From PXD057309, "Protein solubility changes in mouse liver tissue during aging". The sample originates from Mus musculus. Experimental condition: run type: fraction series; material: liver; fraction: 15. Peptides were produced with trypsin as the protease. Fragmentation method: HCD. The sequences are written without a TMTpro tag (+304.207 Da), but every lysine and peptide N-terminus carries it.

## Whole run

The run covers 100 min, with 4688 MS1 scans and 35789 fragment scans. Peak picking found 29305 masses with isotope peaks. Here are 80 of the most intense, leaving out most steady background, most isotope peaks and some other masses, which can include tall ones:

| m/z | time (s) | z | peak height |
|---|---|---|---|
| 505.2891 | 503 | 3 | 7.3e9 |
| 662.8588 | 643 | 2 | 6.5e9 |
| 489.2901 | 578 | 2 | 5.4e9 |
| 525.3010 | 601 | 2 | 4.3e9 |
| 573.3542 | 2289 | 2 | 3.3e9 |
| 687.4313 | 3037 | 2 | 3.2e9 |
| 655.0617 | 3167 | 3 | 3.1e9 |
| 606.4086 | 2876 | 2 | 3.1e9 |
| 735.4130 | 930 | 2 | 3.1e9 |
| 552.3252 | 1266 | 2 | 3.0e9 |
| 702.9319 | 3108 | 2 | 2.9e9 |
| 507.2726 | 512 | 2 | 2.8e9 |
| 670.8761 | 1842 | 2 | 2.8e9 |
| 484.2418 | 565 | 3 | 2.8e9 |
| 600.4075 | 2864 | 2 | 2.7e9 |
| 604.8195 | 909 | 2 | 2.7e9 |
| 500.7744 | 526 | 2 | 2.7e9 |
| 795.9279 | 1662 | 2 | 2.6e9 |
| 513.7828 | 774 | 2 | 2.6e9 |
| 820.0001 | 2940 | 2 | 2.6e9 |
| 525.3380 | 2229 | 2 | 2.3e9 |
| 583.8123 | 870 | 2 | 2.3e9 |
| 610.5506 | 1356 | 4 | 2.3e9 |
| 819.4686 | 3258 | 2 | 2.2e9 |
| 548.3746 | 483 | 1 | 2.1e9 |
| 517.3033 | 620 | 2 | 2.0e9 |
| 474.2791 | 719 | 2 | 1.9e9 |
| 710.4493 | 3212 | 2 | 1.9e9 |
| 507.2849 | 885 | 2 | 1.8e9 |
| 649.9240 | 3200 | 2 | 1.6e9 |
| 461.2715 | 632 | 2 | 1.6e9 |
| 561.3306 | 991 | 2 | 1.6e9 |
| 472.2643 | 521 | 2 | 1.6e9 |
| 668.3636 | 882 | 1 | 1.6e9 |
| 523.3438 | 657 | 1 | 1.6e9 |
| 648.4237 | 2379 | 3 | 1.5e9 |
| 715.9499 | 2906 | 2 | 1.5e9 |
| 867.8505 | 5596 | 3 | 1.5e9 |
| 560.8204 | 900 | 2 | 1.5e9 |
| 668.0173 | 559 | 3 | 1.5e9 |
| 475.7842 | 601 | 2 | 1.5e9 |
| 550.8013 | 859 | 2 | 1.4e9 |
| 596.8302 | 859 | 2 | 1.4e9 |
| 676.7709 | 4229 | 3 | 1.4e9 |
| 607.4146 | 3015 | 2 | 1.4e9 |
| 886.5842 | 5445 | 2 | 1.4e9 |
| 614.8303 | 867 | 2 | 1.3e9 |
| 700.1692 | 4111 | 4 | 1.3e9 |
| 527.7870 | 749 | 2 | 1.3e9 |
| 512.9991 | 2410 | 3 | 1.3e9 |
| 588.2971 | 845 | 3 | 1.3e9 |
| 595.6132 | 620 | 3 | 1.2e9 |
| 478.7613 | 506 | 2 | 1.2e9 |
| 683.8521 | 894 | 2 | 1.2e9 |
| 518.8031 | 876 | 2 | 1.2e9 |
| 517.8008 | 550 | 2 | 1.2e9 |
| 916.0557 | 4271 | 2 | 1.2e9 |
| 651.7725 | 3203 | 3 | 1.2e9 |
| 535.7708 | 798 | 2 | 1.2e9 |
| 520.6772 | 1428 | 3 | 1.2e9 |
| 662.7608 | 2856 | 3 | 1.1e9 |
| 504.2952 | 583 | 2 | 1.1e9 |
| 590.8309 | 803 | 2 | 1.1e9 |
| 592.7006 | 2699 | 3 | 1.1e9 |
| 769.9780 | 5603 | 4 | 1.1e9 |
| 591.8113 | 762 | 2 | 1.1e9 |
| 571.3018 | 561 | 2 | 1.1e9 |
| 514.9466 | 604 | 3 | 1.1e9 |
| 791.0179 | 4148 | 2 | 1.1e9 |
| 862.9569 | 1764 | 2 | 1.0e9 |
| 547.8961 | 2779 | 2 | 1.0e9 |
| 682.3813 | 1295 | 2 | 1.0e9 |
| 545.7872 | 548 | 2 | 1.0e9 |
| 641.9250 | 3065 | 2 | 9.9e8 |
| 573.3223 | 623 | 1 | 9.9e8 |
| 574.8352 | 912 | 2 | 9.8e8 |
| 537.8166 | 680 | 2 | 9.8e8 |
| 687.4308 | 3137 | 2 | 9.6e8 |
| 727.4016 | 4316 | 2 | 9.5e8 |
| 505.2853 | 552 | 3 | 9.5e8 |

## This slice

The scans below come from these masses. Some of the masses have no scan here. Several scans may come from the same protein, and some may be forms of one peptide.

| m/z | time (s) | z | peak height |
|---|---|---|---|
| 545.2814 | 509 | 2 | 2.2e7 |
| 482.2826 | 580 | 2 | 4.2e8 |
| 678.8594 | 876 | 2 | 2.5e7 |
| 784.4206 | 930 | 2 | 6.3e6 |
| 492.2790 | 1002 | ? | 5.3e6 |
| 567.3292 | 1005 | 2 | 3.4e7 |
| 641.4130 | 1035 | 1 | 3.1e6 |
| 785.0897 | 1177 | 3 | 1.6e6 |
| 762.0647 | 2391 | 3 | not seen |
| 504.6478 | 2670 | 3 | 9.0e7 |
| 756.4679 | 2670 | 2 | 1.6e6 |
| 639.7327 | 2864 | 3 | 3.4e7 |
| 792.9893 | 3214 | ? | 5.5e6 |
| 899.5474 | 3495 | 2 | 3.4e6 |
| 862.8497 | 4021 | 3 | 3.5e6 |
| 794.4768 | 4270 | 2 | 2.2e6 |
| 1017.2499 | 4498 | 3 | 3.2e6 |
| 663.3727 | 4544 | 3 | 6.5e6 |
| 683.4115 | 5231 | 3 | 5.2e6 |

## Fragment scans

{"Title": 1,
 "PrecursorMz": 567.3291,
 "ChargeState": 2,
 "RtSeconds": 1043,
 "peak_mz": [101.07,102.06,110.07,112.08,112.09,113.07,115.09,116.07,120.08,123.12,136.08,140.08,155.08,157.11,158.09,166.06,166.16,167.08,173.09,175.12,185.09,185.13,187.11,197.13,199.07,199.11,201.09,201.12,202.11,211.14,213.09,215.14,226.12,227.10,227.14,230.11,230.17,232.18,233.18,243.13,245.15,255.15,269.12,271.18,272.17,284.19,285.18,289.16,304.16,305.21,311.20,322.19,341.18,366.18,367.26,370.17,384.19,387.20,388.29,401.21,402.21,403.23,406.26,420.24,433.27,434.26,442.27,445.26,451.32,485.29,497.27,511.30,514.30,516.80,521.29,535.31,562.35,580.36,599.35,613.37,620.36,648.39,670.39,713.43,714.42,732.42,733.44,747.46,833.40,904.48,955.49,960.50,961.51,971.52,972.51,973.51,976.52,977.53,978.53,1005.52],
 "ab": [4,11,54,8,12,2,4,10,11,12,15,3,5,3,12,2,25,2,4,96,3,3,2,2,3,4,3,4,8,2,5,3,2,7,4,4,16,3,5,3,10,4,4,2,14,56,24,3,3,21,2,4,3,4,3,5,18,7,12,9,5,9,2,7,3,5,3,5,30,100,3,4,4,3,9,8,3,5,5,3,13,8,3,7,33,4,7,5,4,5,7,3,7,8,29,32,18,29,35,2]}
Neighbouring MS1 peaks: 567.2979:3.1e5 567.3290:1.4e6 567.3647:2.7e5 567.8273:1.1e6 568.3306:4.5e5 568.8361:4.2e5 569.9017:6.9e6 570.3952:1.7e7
Peak identities:
y1: 175.12
y6: 714.42
intact tag: 305.21
y3-NH3: 384.19
b3: 620.36
y1-NH3: 158.09
Imm-R-NH3: 112.09
Imm-E: 102.06
b2: 521.29
y3: 401.21
b1: 420.24
b4: 733.44
y4: 514.30
y1-H2O: 157.11
y5: 613.37
y4-NH3: 497.27
y2: 304.16
Interpretation: DTVLPER
Conf.: 99%
From: CBP80/20-dependent translation initiation factor (Ctif, Q6PEE2)

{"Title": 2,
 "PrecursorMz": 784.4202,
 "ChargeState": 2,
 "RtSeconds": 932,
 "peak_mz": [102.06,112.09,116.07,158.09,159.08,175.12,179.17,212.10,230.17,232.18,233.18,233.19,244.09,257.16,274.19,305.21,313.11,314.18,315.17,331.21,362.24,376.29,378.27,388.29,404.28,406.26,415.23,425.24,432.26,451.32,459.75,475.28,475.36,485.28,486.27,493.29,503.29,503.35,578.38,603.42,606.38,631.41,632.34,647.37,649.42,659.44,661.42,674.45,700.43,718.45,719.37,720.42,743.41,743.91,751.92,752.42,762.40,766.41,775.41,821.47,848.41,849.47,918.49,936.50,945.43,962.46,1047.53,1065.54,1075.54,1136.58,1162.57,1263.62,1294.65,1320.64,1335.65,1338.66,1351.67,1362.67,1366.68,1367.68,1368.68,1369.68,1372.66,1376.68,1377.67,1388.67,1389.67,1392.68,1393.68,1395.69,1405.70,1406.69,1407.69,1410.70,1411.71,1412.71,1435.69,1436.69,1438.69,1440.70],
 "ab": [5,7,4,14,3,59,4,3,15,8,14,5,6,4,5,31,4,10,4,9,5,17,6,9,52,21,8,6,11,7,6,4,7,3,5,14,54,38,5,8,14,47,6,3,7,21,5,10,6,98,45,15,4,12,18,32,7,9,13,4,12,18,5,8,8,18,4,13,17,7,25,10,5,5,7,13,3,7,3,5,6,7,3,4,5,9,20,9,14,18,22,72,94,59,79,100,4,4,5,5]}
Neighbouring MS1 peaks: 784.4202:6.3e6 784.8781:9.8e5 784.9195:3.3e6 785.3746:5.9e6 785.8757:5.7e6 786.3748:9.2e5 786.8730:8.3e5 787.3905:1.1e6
Peak identities:
y1: 175.12
y5: 503.29
y7: 719.37
intact tag: 305.21
y11: 1162.57
b1: 406.26
y9: 962.46
b5: 849.47
y10: 1075.54
b4: 720.42
b2: 493.29
b3: 606.38
y1-NH3: 158.09
parent-H2O 2+: 775.41
b7: 1065.54
y8: 848.41
y4: 432.26
y3-NH3: 314.18
y3: 331.21
y9-NH3: 945.43
y4-NH3: 415.23
b6: 936.50
Imm-R-NH3: 112.09
b8: 1136.58
a1: 378.27
y6: 632.34
b10: 1294.65
y5-NH3: 486.27
a3: 578.38
Imm-E: 102.06
y2: 274.19
b6-H2O: 918.49
y2-NH3: 257.16
internal SLN: 315.17
a5: 821.47
b2-H2O: 475.28
b7-H2O: 1047.53
y5-H2O: 485.28
Interpretation: TSLNESEATGVR
Conf.: 99%
From: StAR-related lipid transfer protein 13 (Stard13, Q923Q2)

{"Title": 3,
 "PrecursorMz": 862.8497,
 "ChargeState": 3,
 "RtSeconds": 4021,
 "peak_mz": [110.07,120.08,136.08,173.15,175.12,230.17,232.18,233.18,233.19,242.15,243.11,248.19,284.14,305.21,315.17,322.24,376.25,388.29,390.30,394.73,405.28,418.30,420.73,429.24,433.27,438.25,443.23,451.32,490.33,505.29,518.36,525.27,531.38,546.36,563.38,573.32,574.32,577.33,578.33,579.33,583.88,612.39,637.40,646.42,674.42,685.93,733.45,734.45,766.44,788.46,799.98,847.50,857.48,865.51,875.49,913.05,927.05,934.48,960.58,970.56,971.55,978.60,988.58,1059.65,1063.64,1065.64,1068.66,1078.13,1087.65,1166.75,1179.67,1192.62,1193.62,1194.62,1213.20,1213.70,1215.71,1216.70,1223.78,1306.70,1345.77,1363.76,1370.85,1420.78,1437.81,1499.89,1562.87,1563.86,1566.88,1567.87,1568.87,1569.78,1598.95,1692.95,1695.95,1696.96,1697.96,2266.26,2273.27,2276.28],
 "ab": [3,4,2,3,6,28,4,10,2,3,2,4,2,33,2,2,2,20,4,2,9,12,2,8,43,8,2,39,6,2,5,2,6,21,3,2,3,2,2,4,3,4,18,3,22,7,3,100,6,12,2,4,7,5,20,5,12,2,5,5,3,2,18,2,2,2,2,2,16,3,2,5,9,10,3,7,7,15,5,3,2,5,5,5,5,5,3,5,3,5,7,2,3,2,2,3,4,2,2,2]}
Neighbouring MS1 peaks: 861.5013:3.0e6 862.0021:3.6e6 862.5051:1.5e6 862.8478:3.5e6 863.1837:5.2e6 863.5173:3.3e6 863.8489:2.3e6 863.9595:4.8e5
Peak identities:
y3: 734.45
b1: 433.27
y1: 451.32
intact tag: 305.21
b3: 674.42
b2: 546.36
b5: 875.49
y2: 637.40
b6: 988.58
b7: 1087.65
b8: 1216.70
b4: 788.46
b11 2+: 927.05
a1: 405.28
b5-H2O: 857.48
y6 2+: 685.93
internal EFGK: 766.44
internal GK: 490.33
y5: 1223.78
y7: 1499.89
b10: 1420.78
a6: 960.58
b6-H2O: 970.56
b9: 1363.76
y6: 1370.85
a2: 518.36
Imm-F: 120.08
a5: 847.50
y5 2+: 612.39
y4 2+: 583.88
internal LQ: 242.15
b6-NH3: 971.55
y4: 1166.75
y8: 1598.95
a3: 646.42
a7: 1059.65
internal NSL: 315.17
internal QN: 243.11
internal PW: 284.14
y8 2+: 799.98
internal LQNS: 443.23
Interpretation: QLQNSLVEFGKPWK
Conf.: 99%
From: Threonine--tRNA ligase 2, cytoplasmic (Tars3, Q8BLY2)

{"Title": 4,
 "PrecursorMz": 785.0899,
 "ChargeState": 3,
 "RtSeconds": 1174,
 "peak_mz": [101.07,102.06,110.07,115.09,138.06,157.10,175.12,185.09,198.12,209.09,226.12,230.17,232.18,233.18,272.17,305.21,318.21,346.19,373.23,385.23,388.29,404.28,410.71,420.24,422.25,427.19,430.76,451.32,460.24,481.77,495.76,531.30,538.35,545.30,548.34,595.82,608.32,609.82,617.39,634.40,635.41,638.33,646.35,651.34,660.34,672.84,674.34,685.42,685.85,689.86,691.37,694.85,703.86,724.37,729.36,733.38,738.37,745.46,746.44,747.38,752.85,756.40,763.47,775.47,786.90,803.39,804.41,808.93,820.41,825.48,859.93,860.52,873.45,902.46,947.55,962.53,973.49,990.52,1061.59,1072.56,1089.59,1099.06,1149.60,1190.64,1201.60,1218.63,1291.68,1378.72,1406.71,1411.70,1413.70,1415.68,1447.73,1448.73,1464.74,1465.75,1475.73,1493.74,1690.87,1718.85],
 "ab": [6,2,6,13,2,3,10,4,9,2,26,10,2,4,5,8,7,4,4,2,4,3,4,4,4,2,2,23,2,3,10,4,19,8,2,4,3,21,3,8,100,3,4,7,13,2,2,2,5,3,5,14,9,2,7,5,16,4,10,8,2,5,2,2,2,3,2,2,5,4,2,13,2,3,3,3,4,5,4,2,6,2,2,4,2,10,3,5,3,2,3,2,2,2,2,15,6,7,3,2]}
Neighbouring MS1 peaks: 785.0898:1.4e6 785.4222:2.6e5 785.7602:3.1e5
Peak identities:
y3: 635.41
internal PQ: 226.12
y1: 451.32
b8 2+: 609.82
y2: 538.35
b11-H2O 2+: 738.37
a11: 1465.75
b10-H2O 2+: 694.85
b9 2+: 660.34
y5: 860.52
y4-NH3: 746.44
b8: 1218.63
b6 2+: 495.76
b10 2+: 703.86
internal PQ-CO: 198.12
b11 2+: 747.38
intact tag: 305.21
b7 2+: 545.30
y3 2+: 318.21
b9-H2O 2+: 651.34
b11: 1493.74
b11-H2O: 1475.73
b7: 1089.59
Imm-Q: 101.07
b6: 990.52
a10: 1378.72
b3: 691.37
b4: 820.41
a7: 1061.59
a8: 1190.64
y4-H2O 2+: 373.23
b1: 420.24
b4 2+: 410.71
y5-NH3 2+: 422.25
b6-NH3: 973.49
b3 2+: 346.19
internal SP: 185.09
y4-H2O: 745.46
b5-NH3: 902.46
a6: 962.53
a13: 1690.87
b4-NH3: 803.39
internal SP-CO: 157.10
y6: 947.55
b10: 1406.71
y3-H2O: 617.39
b7-NH3: 1072.56
b5 2+: 460.24
b13 2+: 859.93
b3-NH3: 674.34
y4: 763.47
b13: 1718.85
Imm-E: 102.06
b8-NH3: 1201.60
y5 2+: 430.76
b12-H2O 2+: 786.90
Interpretation: DRDEVAVETSSPQPSK
Conf.: 99%
From: CBP80/20-dependent translation initiation factor (Ctif, Q6PEE2)

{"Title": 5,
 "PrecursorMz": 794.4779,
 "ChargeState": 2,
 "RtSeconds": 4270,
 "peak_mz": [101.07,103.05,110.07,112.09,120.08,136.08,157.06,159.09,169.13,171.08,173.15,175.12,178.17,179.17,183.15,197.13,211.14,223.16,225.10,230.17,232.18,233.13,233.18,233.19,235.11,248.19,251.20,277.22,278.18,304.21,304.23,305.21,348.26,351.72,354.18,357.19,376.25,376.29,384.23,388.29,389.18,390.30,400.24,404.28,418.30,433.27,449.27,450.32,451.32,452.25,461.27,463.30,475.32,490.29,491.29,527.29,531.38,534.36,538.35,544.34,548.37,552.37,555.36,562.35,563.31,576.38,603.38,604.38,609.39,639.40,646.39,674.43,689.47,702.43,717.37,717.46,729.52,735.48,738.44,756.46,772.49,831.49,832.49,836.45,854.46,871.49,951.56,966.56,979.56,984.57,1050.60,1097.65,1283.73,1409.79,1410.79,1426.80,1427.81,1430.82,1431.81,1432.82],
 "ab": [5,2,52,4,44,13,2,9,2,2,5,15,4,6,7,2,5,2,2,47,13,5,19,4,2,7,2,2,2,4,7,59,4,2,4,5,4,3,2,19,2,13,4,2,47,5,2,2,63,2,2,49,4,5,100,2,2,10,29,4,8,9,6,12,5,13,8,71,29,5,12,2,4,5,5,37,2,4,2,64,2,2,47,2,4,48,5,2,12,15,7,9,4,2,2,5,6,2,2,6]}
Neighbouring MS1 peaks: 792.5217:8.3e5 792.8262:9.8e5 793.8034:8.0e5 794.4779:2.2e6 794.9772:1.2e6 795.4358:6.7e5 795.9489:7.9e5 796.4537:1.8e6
Peak identities:
b1: 491.29
b2: 604.38
y4: 756.46
y1: 451.32
intact tag: 305.21
a1: 463.30
y5: 871.49
b4: 832.49
Imm-F: 120.08
b3: 717.46
y3: 609.39
y2: 538.35
y6: 984.57
a2: 576.38
b5: 979.56
y7: 1097.65
Imm-W: 159.09
b6: 1050.60
a5: 951.56
y5-NH3: 854.46
a3: 689.47
y4-H2O: 738.44
y6-H2O: 966.56
Interpretation: WLLDFASK
Conf.: 99%
From: Long-chain-fatty-acid--CoA ligase 1 (Acsl1, P41216)

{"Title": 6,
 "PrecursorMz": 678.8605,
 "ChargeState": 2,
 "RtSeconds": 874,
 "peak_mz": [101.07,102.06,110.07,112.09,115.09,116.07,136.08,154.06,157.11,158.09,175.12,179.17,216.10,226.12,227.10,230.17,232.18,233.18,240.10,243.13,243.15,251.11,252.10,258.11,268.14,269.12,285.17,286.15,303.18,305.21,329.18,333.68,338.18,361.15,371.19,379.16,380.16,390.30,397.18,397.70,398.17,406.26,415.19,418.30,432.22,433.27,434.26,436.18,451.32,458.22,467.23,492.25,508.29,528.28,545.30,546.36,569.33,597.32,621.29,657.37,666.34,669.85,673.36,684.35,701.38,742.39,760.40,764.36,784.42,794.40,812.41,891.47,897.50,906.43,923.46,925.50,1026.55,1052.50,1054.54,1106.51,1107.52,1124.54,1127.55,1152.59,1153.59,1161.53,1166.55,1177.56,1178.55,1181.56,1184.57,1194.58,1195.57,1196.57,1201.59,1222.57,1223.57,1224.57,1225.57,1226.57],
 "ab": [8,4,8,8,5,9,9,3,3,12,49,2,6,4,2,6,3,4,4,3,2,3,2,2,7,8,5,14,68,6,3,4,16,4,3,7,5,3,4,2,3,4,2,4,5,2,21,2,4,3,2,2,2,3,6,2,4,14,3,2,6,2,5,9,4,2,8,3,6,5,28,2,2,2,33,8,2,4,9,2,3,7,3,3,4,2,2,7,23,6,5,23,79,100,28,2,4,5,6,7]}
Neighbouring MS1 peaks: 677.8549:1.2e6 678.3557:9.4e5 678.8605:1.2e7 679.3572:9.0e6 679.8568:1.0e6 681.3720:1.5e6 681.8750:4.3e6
Peak identities:
y2: 303.18
y1: 175.12
y7: 923.46
b4: 812.41
b1: 434.26
y2-NH3: 286.15
b2: 597.32
y1-NH3: 158.09
b3: 684.35
b6: 1054.54
Imm-Y: 136.08
Imm-Q: 101.07
Imm-R-NH3: 112.09
b5: 925.50
y6: 760.40
internal YSQ: 379.16
y4: 545.30
a4: 784.42
b3-H2O: 666.34
intact tag: 305.21
b4-H2O: 794.40
y5: 673.36
y3: 432.22
y2-H2O: 285.17
internal YSQ-H2O: 361.15
Imm-E: 102.06
a1: 406.26
a2: 569.33
internal SQLE: 458.22
y1-H2O: 157.11
internal SQL: 329.18
internal QLE: 371.19
y4-NH3: 528.28
y3-NH3: 415.19
a5: 897.50
parent-H2O 2+: 669.85
a6: 1026.55
internal YSQL: 492.25
y7-NH3: 906.43
y6-H2O: 742.39
Interpretation: EYSQLEQR
Conf.: 99%
From: Unconventional myosin-Vb (Myo5b, P21271)

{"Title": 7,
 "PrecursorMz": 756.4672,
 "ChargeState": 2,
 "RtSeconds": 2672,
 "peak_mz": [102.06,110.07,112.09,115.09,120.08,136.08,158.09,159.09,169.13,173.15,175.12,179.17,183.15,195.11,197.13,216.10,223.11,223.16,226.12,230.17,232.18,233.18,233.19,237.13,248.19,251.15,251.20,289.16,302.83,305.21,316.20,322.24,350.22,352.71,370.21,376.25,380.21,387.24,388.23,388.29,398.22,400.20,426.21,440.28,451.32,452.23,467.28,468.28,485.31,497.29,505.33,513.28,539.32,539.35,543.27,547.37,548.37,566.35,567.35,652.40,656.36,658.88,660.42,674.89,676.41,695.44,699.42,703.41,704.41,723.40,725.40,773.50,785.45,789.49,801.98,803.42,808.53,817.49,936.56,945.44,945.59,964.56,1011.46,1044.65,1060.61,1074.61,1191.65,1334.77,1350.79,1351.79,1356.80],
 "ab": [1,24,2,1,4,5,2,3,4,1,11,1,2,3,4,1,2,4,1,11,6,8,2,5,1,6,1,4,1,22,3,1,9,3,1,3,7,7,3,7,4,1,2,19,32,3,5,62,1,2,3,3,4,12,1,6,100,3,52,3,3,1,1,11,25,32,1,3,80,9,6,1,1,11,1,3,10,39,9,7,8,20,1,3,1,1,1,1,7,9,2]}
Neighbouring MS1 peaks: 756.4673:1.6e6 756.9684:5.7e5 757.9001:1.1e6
Peak identities:
y2: 548.37
b3: 704.41
b1: 468.28
b2: 567.35
b4: 817.49
y1: 451.32
y3: 695.44
a3: 676.41
Imm-H: 110.07
intact tag: 305.21
b5: 964.56
a1: 440.28
a2: 539.35
a4: 789.49
y4: 808.53
internal VHL: 350.22
a5: 936.56
y5: 945.59
internal HL: 251.15
Imm-Y: 136.08
internal VH: 237.13
internal HLF: 398.22
internal HL-CO: 223.16
Imm-F: 120.08
y6: 1044.65
internal VHLF: 497.29
Interpretation: YVHLFPK
Conf.: 99%
From: U5 small nuclear ribonucleoprotein 200 kDa helicase (Snrnp200, Q6P4T2)

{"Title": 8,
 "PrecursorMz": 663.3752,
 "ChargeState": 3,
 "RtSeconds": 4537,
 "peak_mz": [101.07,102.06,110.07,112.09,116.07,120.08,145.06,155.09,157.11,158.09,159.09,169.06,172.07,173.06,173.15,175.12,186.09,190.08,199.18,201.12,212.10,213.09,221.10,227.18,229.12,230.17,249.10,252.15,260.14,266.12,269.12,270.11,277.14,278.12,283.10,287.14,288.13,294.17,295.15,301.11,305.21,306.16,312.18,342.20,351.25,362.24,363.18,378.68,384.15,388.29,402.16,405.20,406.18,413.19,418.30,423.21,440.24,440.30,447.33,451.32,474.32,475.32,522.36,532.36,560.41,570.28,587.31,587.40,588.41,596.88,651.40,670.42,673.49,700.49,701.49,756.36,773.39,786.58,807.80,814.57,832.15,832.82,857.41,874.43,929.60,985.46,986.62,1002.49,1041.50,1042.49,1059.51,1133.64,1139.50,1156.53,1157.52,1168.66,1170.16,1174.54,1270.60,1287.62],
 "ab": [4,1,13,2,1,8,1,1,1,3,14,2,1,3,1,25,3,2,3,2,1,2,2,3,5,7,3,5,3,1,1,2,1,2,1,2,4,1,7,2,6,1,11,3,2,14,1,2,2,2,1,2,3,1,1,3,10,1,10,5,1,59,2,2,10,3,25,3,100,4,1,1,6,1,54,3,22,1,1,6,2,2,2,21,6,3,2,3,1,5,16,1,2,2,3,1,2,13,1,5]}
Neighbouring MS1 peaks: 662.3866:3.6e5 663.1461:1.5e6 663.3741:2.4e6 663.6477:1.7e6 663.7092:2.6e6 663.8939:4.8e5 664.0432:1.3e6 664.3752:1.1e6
Peak identities:
b3: 588.41
b2: 475.32
b4: 701.49
y1: 175.12
y4: 587.31
y5: 773.39
y6: 874.43
y8: 1059.51
b1: 362.24
Imm-W: 159.09
y9: 1174.54
Imm-H: 110.07
y2: 312.18
a3: 560.41
y3: 440.24
a2: 447.33
Imm-F: 120.08
y2-NH3: 295.15
b5: 814.57
b6: 929.60
intact tag: 305.21
a4: 673.49
y8-NH3: 1042.49
y10: 1287.62
internal LD: 229.12
Imm-Q: 101.07
internal TW: 288.13
internal GQ: 186.09
y3-NH3: 423.21
y7: 1002.49
y9-NH3: 1157.52
internal DG: 173.06
y4-NH3: 570.28
internal LL-CO: 199.18
y1-NH3: 158.09
y5-NH3: 756.36
internal LL: 227.18
internal LLD: 342.20
internal TW-CO: 260.14
y7-NH3: 985.46
y6-NH3: 857.41
internal DGQ: 301.11
internal LD-CO: 201.12
y9-H2O: 1156.53
Imm-R-NH3: 112.09
y5-NH3 2+: 378.68
internal GQT: 287.14
b7: 986.62
y8-H2O: 1041.50
internal FQH: 413.19
y2-H2O: 294.17
internal QH: 266.12
y10-NH3: 1270.60
y1-H2O: 157.11
internal GQT-H2O: 269.12
internal DGQT: 402.16
a5: 786.58
internal DG-CO: 145.06
Interpretation: GLLLLDGQTWFQHR
Conf.: 99%
From: Cytochrome P450 4A12B (Cyp4a12b, A2A974)

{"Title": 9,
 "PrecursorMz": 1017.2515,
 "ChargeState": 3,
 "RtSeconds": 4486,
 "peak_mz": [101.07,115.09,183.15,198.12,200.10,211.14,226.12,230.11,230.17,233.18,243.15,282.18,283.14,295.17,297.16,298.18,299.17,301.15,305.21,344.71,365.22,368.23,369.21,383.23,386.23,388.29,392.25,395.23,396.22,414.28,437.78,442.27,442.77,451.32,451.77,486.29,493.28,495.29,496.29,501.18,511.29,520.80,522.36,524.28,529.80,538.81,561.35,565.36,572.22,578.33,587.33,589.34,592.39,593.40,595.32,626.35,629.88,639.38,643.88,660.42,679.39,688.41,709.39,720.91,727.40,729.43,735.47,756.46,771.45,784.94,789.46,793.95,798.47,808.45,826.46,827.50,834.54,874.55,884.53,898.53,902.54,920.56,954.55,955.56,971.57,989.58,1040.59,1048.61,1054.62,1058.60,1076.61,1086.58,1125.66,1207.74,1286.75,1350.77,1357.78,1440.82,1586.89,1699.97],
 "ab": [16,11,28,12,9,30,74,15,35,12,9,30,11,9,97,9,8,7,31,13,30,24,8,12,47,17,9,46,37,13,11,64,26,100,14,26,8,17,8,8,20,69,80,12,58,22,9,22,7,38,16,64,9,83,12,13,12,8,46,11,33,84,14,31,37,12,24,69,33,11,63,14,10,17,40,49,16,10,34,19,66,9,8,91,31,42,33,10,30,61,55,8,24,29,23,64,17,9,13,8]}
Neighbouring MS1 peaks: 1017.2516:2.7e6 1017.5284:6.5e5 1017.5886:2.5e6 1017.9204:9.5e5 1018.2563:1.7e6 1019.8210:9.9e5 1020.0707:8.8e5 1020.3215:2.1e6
Peak identities:
y1: 451.32
internal PQA: 297.16
y7: 955.56
b3: 688.41
y3: 593.40
y2: 522.36
internal PQ: 226.12
y4: 756.46
b5: 902.54
b1: 442.27
b2: 589.34
y11: 1350.77
b4: 789.46
b7-H2O: 1058.60
b7-H2O 2+: 529.80
b7: 1076.61
y5: 827.50
b4-H2O 2+: 386.23
b9 2+: 643.88
b4 2+: 395.23
b6: 989.58
b8-H2O 2+: 578.33
internal PQAV: 396.22
b5-H2O: 884.53
b10 2+: 679.39
b4-H2O: 771.45
b11-H2O 2+: 720.91
intact tag: 305.21
b6-H2O: 971.57
internal PL: 211.14
y8: 1054.62
internal PLA: 282.18
internal PL-CO: 183.15
b6-H2O 2+: 486.29
b5-H2O 2+: 442.77
y9: 1125.66
b9: 1286.75
b7 2+: 538.81
internal PLATQ: 511.29
y6: 898.53
b6 2+: 495.29
b10: 1357.78
b8 2+: 587.33
Imm-Q: 101.07
internal TQ: 230.11
b5 2+: 451.77
b12 2+: 793.95
b12: 1586.89
a1: 414.28
b3 2+: 344.71
internal PQ-CO: 198.12
internal PQAVGA: 524.28
internal PLAT: 383.23
b12-H2O 2+: 784.94
a3: 660.42
internal ATQ-H2O: 283.14
a7: 1048.61
a5: 874.55
a2: 561.35
internal SPL: 298.18
b11-H2O: 1440.82
internal QA: 200.10
b2 2+: 295.17
b13: 1699.97
internal QAV: 299.17
internal SPLA: 369.21
internal ATQ: 301.15
Interpretation: HFVTISSPLATQIPQAVGAAYAAK
Conf.: 99%
From: 2-oxoisovalerate dehydrogenase subunit alpha, mitochondrial (Bckdha, P50136)

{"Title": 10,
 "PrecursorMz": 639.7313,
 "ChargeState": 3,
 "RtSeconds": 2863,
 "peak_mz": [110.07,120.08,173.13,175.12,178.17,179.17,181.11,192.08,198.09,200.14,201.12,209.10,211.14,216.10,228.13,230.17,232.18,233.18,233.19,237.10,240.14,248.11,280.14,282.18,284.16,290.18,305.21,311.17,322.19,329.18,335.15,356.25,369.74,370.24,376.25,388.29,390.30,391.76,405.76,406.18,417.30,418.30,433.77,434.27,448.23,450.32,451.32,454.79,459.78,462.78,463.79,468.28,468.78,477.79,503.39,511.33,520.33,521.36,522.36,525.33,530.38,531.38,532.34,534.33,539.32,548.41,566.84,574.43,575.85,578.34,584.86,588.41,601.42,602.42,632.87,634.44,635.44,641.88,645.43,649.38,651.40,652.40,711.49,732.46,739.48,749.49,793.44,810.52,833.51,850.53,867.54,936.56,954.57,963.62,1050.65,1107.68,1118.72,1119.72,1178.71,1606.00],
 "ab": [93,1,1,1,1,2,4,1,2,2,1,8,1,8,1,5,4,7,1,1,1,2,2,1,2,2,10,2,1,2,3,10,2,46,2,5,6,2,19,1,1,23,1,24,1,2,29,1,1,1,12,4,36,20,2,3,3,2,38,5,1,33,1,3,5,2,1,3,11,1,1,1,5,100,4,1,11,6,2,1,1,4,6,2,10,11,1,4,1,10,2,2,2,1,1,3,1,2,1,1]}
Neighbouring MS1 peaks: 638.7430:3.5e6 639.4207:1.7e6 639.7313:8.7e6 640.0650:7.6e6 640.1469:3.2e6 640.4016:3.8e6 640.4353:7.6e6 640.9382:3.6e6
Peak identities:
b3: 602.42
Imm-H: 110.07
b4 2+: 370.24
y2: 522.36
b7-H2O 2+: 468.78
b2: 531.38
y1: 451.32
b6 2+: 434.27
b1: 418.30
b7 2+: 477.79
b5 2+: 405.76
y4: 749.49
b9-H2O 2+: 575.85
y3: 635.44
b4: 739.48
intact tag: 305.21
y5: 850.53
internal AH: 209.10
internal TN: 216.10
a1: 390.30
a4: 711.49
b10 2+: 641.88
b8-H2O 2+: 525.33
internal AH-CO: 181.11
b10-H2O 2+: 632.87
b5: 810.52
b8 2+: 534.33
y8: 1107.68
a3: 574.43
b6: 867.54
internal LTN: 329.18
internal AHA: 280.14
b7: 954.57
internal LTN-H2O: 311.17
a2: 503.39
internal NL-CO: 200.14
internal TN-H2O: 198.09
y4-NH3: 732.46
b7-H2O: 936.56
y9: 1178.71
y6: 963.62
b9 2+: 584.86
internal NL: 228.13
y5-NH3: 833.51
y10-H2O 2+: 649.38
internal IAH: 322.19
internal SL: 201.12
internal SL-CO: 173.13
y7: 1050.65
Interpretation: LIAHAGSLTNLAK
Conf.: 99%
From: Nucleolar protein 56 (Nop56, Q9D6Z1)

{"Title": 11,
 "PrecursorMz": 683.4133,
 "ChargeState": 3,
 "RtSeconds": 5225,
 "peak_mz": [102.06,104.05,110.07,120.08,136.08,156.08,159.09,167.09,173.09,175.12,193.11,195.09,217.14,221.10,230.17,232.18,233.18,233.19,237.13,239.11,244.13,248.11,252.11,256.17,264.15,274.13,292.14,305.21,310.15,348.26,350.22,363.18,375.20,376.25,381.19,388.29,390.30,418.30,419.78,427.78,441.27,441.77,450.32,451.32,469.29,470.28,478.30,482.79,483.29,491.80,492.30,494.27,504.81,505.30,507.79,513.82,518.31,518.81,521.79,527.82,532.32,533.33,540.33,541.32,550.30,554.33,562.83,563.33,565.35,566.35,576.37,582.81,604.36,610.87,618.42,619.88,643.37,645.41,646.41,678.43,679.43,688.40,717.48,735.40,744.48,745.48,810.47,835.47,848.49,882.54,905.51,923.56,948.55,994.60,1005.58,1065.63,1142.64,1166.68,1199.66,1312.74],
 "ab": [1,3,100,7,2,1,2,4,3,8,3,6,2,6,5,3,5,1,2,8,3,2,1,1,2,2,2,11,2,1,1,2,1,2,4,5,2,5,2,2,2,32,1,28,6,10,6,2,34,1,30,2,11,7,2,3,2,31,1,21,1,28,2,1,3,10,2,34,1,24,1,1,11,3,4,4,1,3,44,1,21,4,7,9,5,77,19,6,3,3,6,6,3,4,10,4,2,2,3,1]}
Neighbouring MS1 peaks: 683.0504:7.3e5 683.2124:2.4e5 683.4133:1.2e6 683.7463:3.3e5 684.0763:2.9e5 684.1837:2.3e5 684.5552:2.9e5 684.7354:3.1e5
Peak identities:
Imm-H: 110.07
b4: 745.48
b3: 646.41
b6-H2O 2+: 483.29
b8 2+: 563.33
b5 2+: 441.77
b7-H2O 2+: 518.81
b6 2+: 492.30
y1: 451.32
b2: 533.33
y2: 566.35
y3: 679.43
b7 2+: 527.82
y4: 810.47
intact tag: 305.21
b8-H2O 2+: 554.33
internal HT: 239.11
a4: 717.48
y5: 923.56
internal HT-H2O: 221.10
b1: 418.30
internal HTAA: 381.19
a3: 618.42
y6: 994.60
y7: 1065.63
b9 2+: 619.88
Imm-M: 104.05
internal TAA: 244.13
b9-H2O 2+: 610.87
internal TA: 173.09
b5: 882.54
y8: 1166.68
a1: 390.30
internal VH: 237.13
internal HTA: 310.15
internal HTA-H2O: 292.14
internal LVH: 350.22
internal AAL: 256.17
y9-H2O 2+: 643.37
Interpretation: LDLVHTAALMLDK
Conf.: 90%
From: U5 small nuclear ribonucleoprotein 200 kDa helicase (Snrnp200, Q6P4T2)

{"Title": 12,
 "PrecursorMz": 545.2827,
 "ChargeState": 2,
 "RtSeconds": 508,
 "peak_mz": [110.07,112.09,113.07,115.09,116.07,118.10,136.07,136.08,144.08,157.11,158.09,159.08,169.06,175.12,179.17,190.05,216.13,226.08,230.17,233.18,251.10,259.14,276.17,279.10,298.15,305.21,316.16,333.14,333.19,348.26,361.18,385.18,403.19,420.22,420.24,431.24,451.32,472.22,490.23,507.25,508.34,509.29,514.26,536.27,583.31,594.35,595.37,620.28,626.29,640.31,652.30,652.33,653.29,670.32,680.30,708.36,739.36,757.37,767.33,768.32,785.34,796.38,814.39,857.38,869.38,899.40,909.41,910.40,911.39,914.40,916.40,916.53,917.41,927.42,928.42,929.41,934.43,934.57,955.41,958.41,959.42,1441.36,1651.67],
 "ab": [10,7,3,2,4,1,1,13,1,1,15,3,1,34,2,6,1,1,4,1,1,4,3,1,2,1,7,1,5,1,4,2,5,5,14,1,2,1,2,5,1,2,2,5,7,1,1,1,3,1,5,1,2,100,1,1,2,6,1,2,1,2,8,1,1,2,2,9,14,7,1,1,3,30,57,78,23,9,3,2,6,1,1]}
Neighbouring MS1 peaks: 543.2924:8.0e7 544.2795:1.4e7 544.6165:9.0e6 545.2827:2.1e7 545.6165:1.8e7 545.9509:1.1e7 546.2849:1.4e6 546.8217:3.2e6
Peak identities:
y6: 670.32
y1: 175.12
y1-NH3: 158.09
b1: 420.24
Imm-Y: 136.08
b5: 814.39
y3-NH3: 316.16
Imm-R-NH3: 112.09
b2: 583.31
b4: 757.37
y5: 507.25
y4-NH3: 403.19
y6-H2O: 652.30
parent-H2O 2+: 536.27
y4: 420.22
y3: 333.19
y2-NH3: 259.14
y2: 276.17
internal GT: 159.08
b4-H2O: 739.36
y5-NH3: 490.23
y6-NH3: 653.29
b5-H2O: 796.38
y1-H2O: 157.11
b3-H2O: 652.33
internal SSGT: 333.14
intact tag: 305.21
internal YS: 251.10
Interpretation: DYSSGTR
Conf.: 99%
From: Golgin subfamily A member 7 (Golga7, Q91W53)

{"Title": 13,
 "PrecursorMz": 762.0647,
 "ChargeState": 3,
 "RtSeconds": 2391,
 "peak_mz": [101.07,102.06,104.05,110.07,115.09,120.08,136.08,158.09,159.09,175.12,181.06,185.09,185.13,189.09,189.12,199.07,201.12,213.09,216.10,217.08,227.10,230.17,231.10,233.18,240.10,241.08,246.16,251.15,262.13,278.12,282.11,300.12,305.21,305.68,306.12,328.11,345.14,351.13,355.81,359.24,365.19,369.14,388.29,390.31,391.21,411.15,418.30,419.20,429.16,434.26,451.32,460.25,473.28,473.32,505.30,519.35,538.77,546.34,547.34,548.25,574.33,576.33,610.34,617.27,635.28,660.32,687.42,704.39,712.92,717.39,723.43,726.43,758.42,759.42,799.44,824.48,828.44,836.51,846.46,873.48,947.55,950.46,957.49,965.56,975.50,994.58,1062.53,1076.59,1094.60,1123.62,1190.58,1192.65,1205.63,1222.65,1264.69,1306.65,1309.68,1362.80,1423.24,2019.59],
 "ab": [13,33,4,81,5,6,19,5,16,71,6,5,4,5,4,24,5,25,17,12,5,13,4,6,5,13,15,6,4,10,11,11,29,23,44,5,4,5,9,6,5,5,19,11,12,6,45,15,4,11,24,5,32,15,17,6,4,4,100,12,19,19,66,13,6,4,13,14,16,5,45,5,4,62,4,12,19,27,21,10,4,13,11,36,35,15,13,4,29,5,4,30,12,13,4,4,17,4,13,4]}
Peak identities:
b2: 547.34
Imm-H: 110.07
y1: 175.12
y5: 610.34
b4: 759.42
b1: 418.30
y6: 723.43
y8: 965.56
b6: 975.50
Imm-E: 102.06
y4: 473.28
y9: 1094.60
intact tag: 305.21
y7: 836.51
internal PD: 213.09
internal SE-H2O: 199.07
y5 2+: 305.68
b5: 846.46
b5-H2O: 828.44
y11: 1309.68
internal SQ: 216.10
y2: 246.16
Imm-Q: 101.07
y10: 1222.65
b7: 1062.53
internal SE: 217.08
y10-NH3: 1205.63
internal PDS: 300.12
internal PDS-H2O: 282.11
b6-H2O: 957.49
a1: 390.31
internal IH: 251.15
y3: 359.24
a2: 519.35
y1-NH3: 158.09
internal IHN: 365.19
internal PD-CO: 185.09
internal EP: 227.10
internal SE-CO: 189.09
internal IA: 185.13
y9-H2O: 1076.59
b8: 1190.58
internal ESQ: 345.14
internal EPDS: 429.16
y8-H2O: 947.55
Interpretation: IEPDSESQEEIIHNIAR
Conf.: 99%
From: BH3-interacting domain death agonist (Bid, P70444)

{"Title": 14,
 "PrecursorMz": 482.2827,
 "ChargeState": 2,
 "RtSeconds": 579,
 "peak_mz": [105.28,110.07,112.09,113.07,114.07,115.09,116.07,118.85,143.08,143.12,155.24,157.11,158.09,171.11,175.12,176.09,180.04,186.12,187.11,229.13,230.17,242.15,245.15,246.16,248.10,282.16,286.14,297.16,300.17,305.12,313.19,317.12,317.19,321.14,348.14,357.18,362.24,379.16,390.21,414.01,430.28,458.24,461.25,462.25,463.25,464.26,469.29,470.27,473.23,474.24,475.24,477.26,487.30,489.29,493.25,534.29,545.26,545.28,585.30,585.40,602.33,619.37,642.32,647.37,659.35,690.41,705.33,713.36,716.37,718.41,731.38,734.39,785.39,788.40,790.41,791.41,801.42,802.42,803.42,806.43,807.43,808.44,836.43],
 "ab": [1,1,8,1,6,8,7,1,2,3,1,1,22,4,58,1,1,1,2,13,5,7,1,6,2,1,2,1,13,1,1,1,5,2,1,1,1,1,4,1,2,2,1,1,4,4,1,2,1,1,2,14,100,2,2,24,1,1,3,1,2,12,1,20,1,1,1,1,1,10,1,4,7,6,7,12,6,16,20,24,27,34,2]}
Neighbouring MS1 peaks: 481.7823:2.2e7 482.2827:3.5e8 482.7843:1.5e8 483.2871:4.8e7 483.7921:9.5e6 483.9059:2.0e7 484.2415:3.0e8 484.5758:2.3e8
Peak identities:
y5: 487.30
y1: 175.12
b3: 534.29
y1-NH3: 158.09
b4: 647.37
b2: 477.26
y2-NH3: 229.13
y3-NH3: 300.17
a4: 619.37
b5: 718.41
internal AA-CO: 115.09
Imm-R-NH3: 112.09
internal GIA: 242.15
y2: 246.16
y3: 317.19
internal GI: 171.11
y6-NH3: 585.30
internal GI-CO: 143.12
y5-NH3: 470.27
internal AA: 143.08
internal DGI: 286.14
y6: 602.33
y4: 430.28
a5: 690.41
internal GIAA: 313.19
internal DGIA: 357.18
b1: 362.24
y1-H2O: 157.11
Interpretation: GDGIAAR
Conf.: 99%
From: 2-oxoisovalerate dehydrogenase subunit alpha, mitochondrial (Bckdha, P50136)

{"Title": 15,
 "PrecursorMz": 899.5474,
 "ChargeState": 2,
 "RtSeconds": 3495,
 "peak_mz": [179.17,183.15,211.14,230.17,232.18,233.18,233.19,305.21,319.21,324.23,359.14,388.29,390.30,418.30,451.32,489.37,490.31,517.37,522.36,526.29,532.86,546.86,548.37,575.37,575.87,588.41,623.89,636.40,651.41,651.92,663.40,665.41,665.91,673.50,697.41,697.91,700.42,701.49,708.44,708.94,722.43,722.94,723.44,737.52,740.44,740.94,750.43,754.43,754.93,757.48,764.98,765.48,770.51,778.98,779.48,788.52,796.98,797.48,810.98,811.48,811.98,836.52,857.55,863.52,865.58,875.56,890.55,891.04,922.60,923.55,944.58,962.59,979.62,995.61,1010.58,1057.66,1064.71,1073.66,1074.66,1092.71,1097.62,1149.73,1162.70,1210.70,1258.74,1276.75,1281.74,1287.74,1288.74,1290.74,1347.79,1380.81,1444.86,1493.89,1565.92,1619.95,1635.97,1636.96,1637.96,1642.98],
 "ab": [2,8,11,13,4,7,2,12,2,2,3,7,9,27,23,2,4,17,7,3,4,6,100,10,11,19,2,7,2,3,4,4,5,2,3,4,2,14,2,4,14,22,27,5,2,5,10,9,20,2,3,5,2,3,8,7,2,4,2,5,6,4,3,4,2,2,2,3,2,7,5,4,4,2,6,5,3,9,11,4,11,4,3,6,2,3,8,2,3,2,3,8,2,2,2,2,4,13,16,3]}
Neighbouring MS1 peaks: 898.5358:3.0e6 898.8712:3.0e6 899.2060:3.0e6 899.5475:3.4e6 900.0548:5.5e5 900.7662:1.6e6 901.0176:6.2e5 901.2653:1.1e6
Peak identities:
y4: 723.44
b1: 418.30
y1: 451.32
b3: 588.41
b2: 517.37
b4: 701.49
intact tag: 305.21
y8: 1097.62
a1: 390.30
y10: 1281.74
y11: 1380.81
y2: 522.36
y3: 636.40
y6: 923.55
b5: 788.52
y7: 1010.58
y9: 1210.70
b7-H2O: 944.58
b8-H2O: 1057.66
y5: 836.52
b7: 962.59
parent-NH3 2+: 891.04
b10: 1276.75
b6-H2O: 857.55
b9: 1162.70
b11: 1347.79
parent-H2O 2+: 890.55
b6: 875.56
a4: 673.50
a2: 489.37
b5-H2O: 770.51
b10-H2O: 1258.74
Interpretation: IVALSSSLSNAK
Conf.: 90%
From: U5 small nuclear ribonucleoprotein 200 kDa helicase (Snrnp200, Q6P4T2)

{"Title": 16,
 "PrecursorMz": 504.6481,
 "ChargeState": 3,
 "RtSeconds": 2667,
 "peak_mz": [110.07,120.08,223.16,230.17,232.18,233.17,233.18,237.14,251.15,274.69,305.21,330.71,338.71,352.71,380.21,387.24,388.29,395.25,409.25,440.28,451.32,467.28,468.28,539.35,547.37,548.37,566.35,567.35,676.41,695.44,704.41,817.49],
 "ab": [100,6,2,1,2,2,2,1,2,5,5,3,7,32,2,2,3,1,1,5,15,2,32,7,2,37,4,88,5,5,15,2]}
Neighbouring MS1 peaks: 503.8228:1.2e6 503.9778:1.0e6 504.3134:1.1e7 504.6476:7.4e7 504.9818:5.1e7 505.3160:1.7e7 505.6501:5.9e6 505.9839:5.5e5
The same neutral mass as scan 7, at another charge and at about the same time. Shared peaks include scan 7's b1, b2, b3, b4, y1, y2 and y3.
Peak identities:
Imm-H: 110.07
b2: 567.35
y2: 548.37
b3 2+: 352.71
b1: 468.28
y1: 451.32
b3: 704.41
a2: 539.35
Imm-F: 120.08
y2 2+: 274.69
a1: 440.28
y3: 695.44
intact tag: 305.21
a3: 676.41
internal HL: 251.15
b4: 817.49
internal HL-CO: 223.16
b4 2+: 409.25
internal VH: 237.14
Interpretation: YVHLFPK
Conf.: 99%
From: U5 small nuclear ribonucleoprotein 200 kDa helicase (Snrnp200, Q6P4T2)

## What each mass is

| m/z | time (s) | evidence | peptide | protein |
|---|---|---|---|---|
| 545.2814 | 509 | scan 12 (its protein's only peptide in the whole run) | DYSSGTR | Golga7 (rests on one peptide) |
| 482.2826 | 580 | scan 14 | GDGIAAR | Bckdha |
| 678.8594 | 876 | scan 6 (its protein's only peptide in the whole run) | EYSQLEQR | Myo5b (rests on one peptide) |
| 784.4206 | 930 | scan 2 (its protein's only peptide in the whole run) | TSLNESEATGVR | Stard13 (rests on one peptide) |
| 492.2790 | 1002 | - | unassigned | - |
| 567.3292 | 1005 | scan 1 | DTVLPER | Ctif |
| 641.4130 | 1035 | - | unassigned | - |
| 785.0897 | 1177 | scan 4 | DRDEVAVETSSPQPSK | Ctif |
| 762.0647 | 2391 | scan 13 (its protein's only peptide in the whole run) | IEPDSESQEEIIHNIAR | Bid (rests on one peptide) |
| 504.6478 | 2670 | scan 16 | YVHLFPK | Snrnp200 |
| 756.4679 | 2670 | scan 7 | YVHLFPK | Snrnp200 |
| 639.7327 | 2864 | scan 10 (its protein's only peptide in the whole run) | LIAHAGSLTNLAK | Nop56 (rests on one peptide) |
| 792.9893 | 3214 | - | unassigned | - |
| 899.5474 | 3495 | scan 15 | IVALSSSLSNAK | Snrnp200 |
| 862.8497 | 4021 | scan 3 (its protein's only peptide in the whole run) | QLQNSLVEFGKPWK | Tars3 (rests on one peptide) |
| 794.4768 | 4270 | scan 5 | WLLDFASK | Acsl1 |
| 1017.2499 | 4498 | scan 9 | HFVTISSPLATQIPQAVGAAYAAK | Bckdha |
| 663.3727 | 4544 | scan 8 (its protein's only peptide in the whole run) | GLLLLDGQTWFQHR | Cyp4a12b (rests on one peptide) |
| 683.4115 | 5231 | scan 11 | LDLVHTAALMLDK | Snrnp200 |

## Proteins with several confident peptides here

- Scans 1 and 4: 2 peptides of CBP80/20-dependent translation initiation factor (Ctif, Q6PEE2). These scans cover residues 327-333 and 358-373 of its 600 residues.
- Scans 7, 11, 15 and 16: 3 peptides of U5 small nuclear ribonucleoprotein 200 kDa helicase (Snrnp200, Q6P4T2). These scans cover residues 954-966, 1177-1183 and 1487-1498 of its 2136 residues.
- Scans 9 and 14: 2 peptides of 2-oxoisovalerate dehydrogenase subunit alpha, mitochondrial (Bckdha, P50136). These scans cover residues 198-221 and 278-284 of its 442 residues.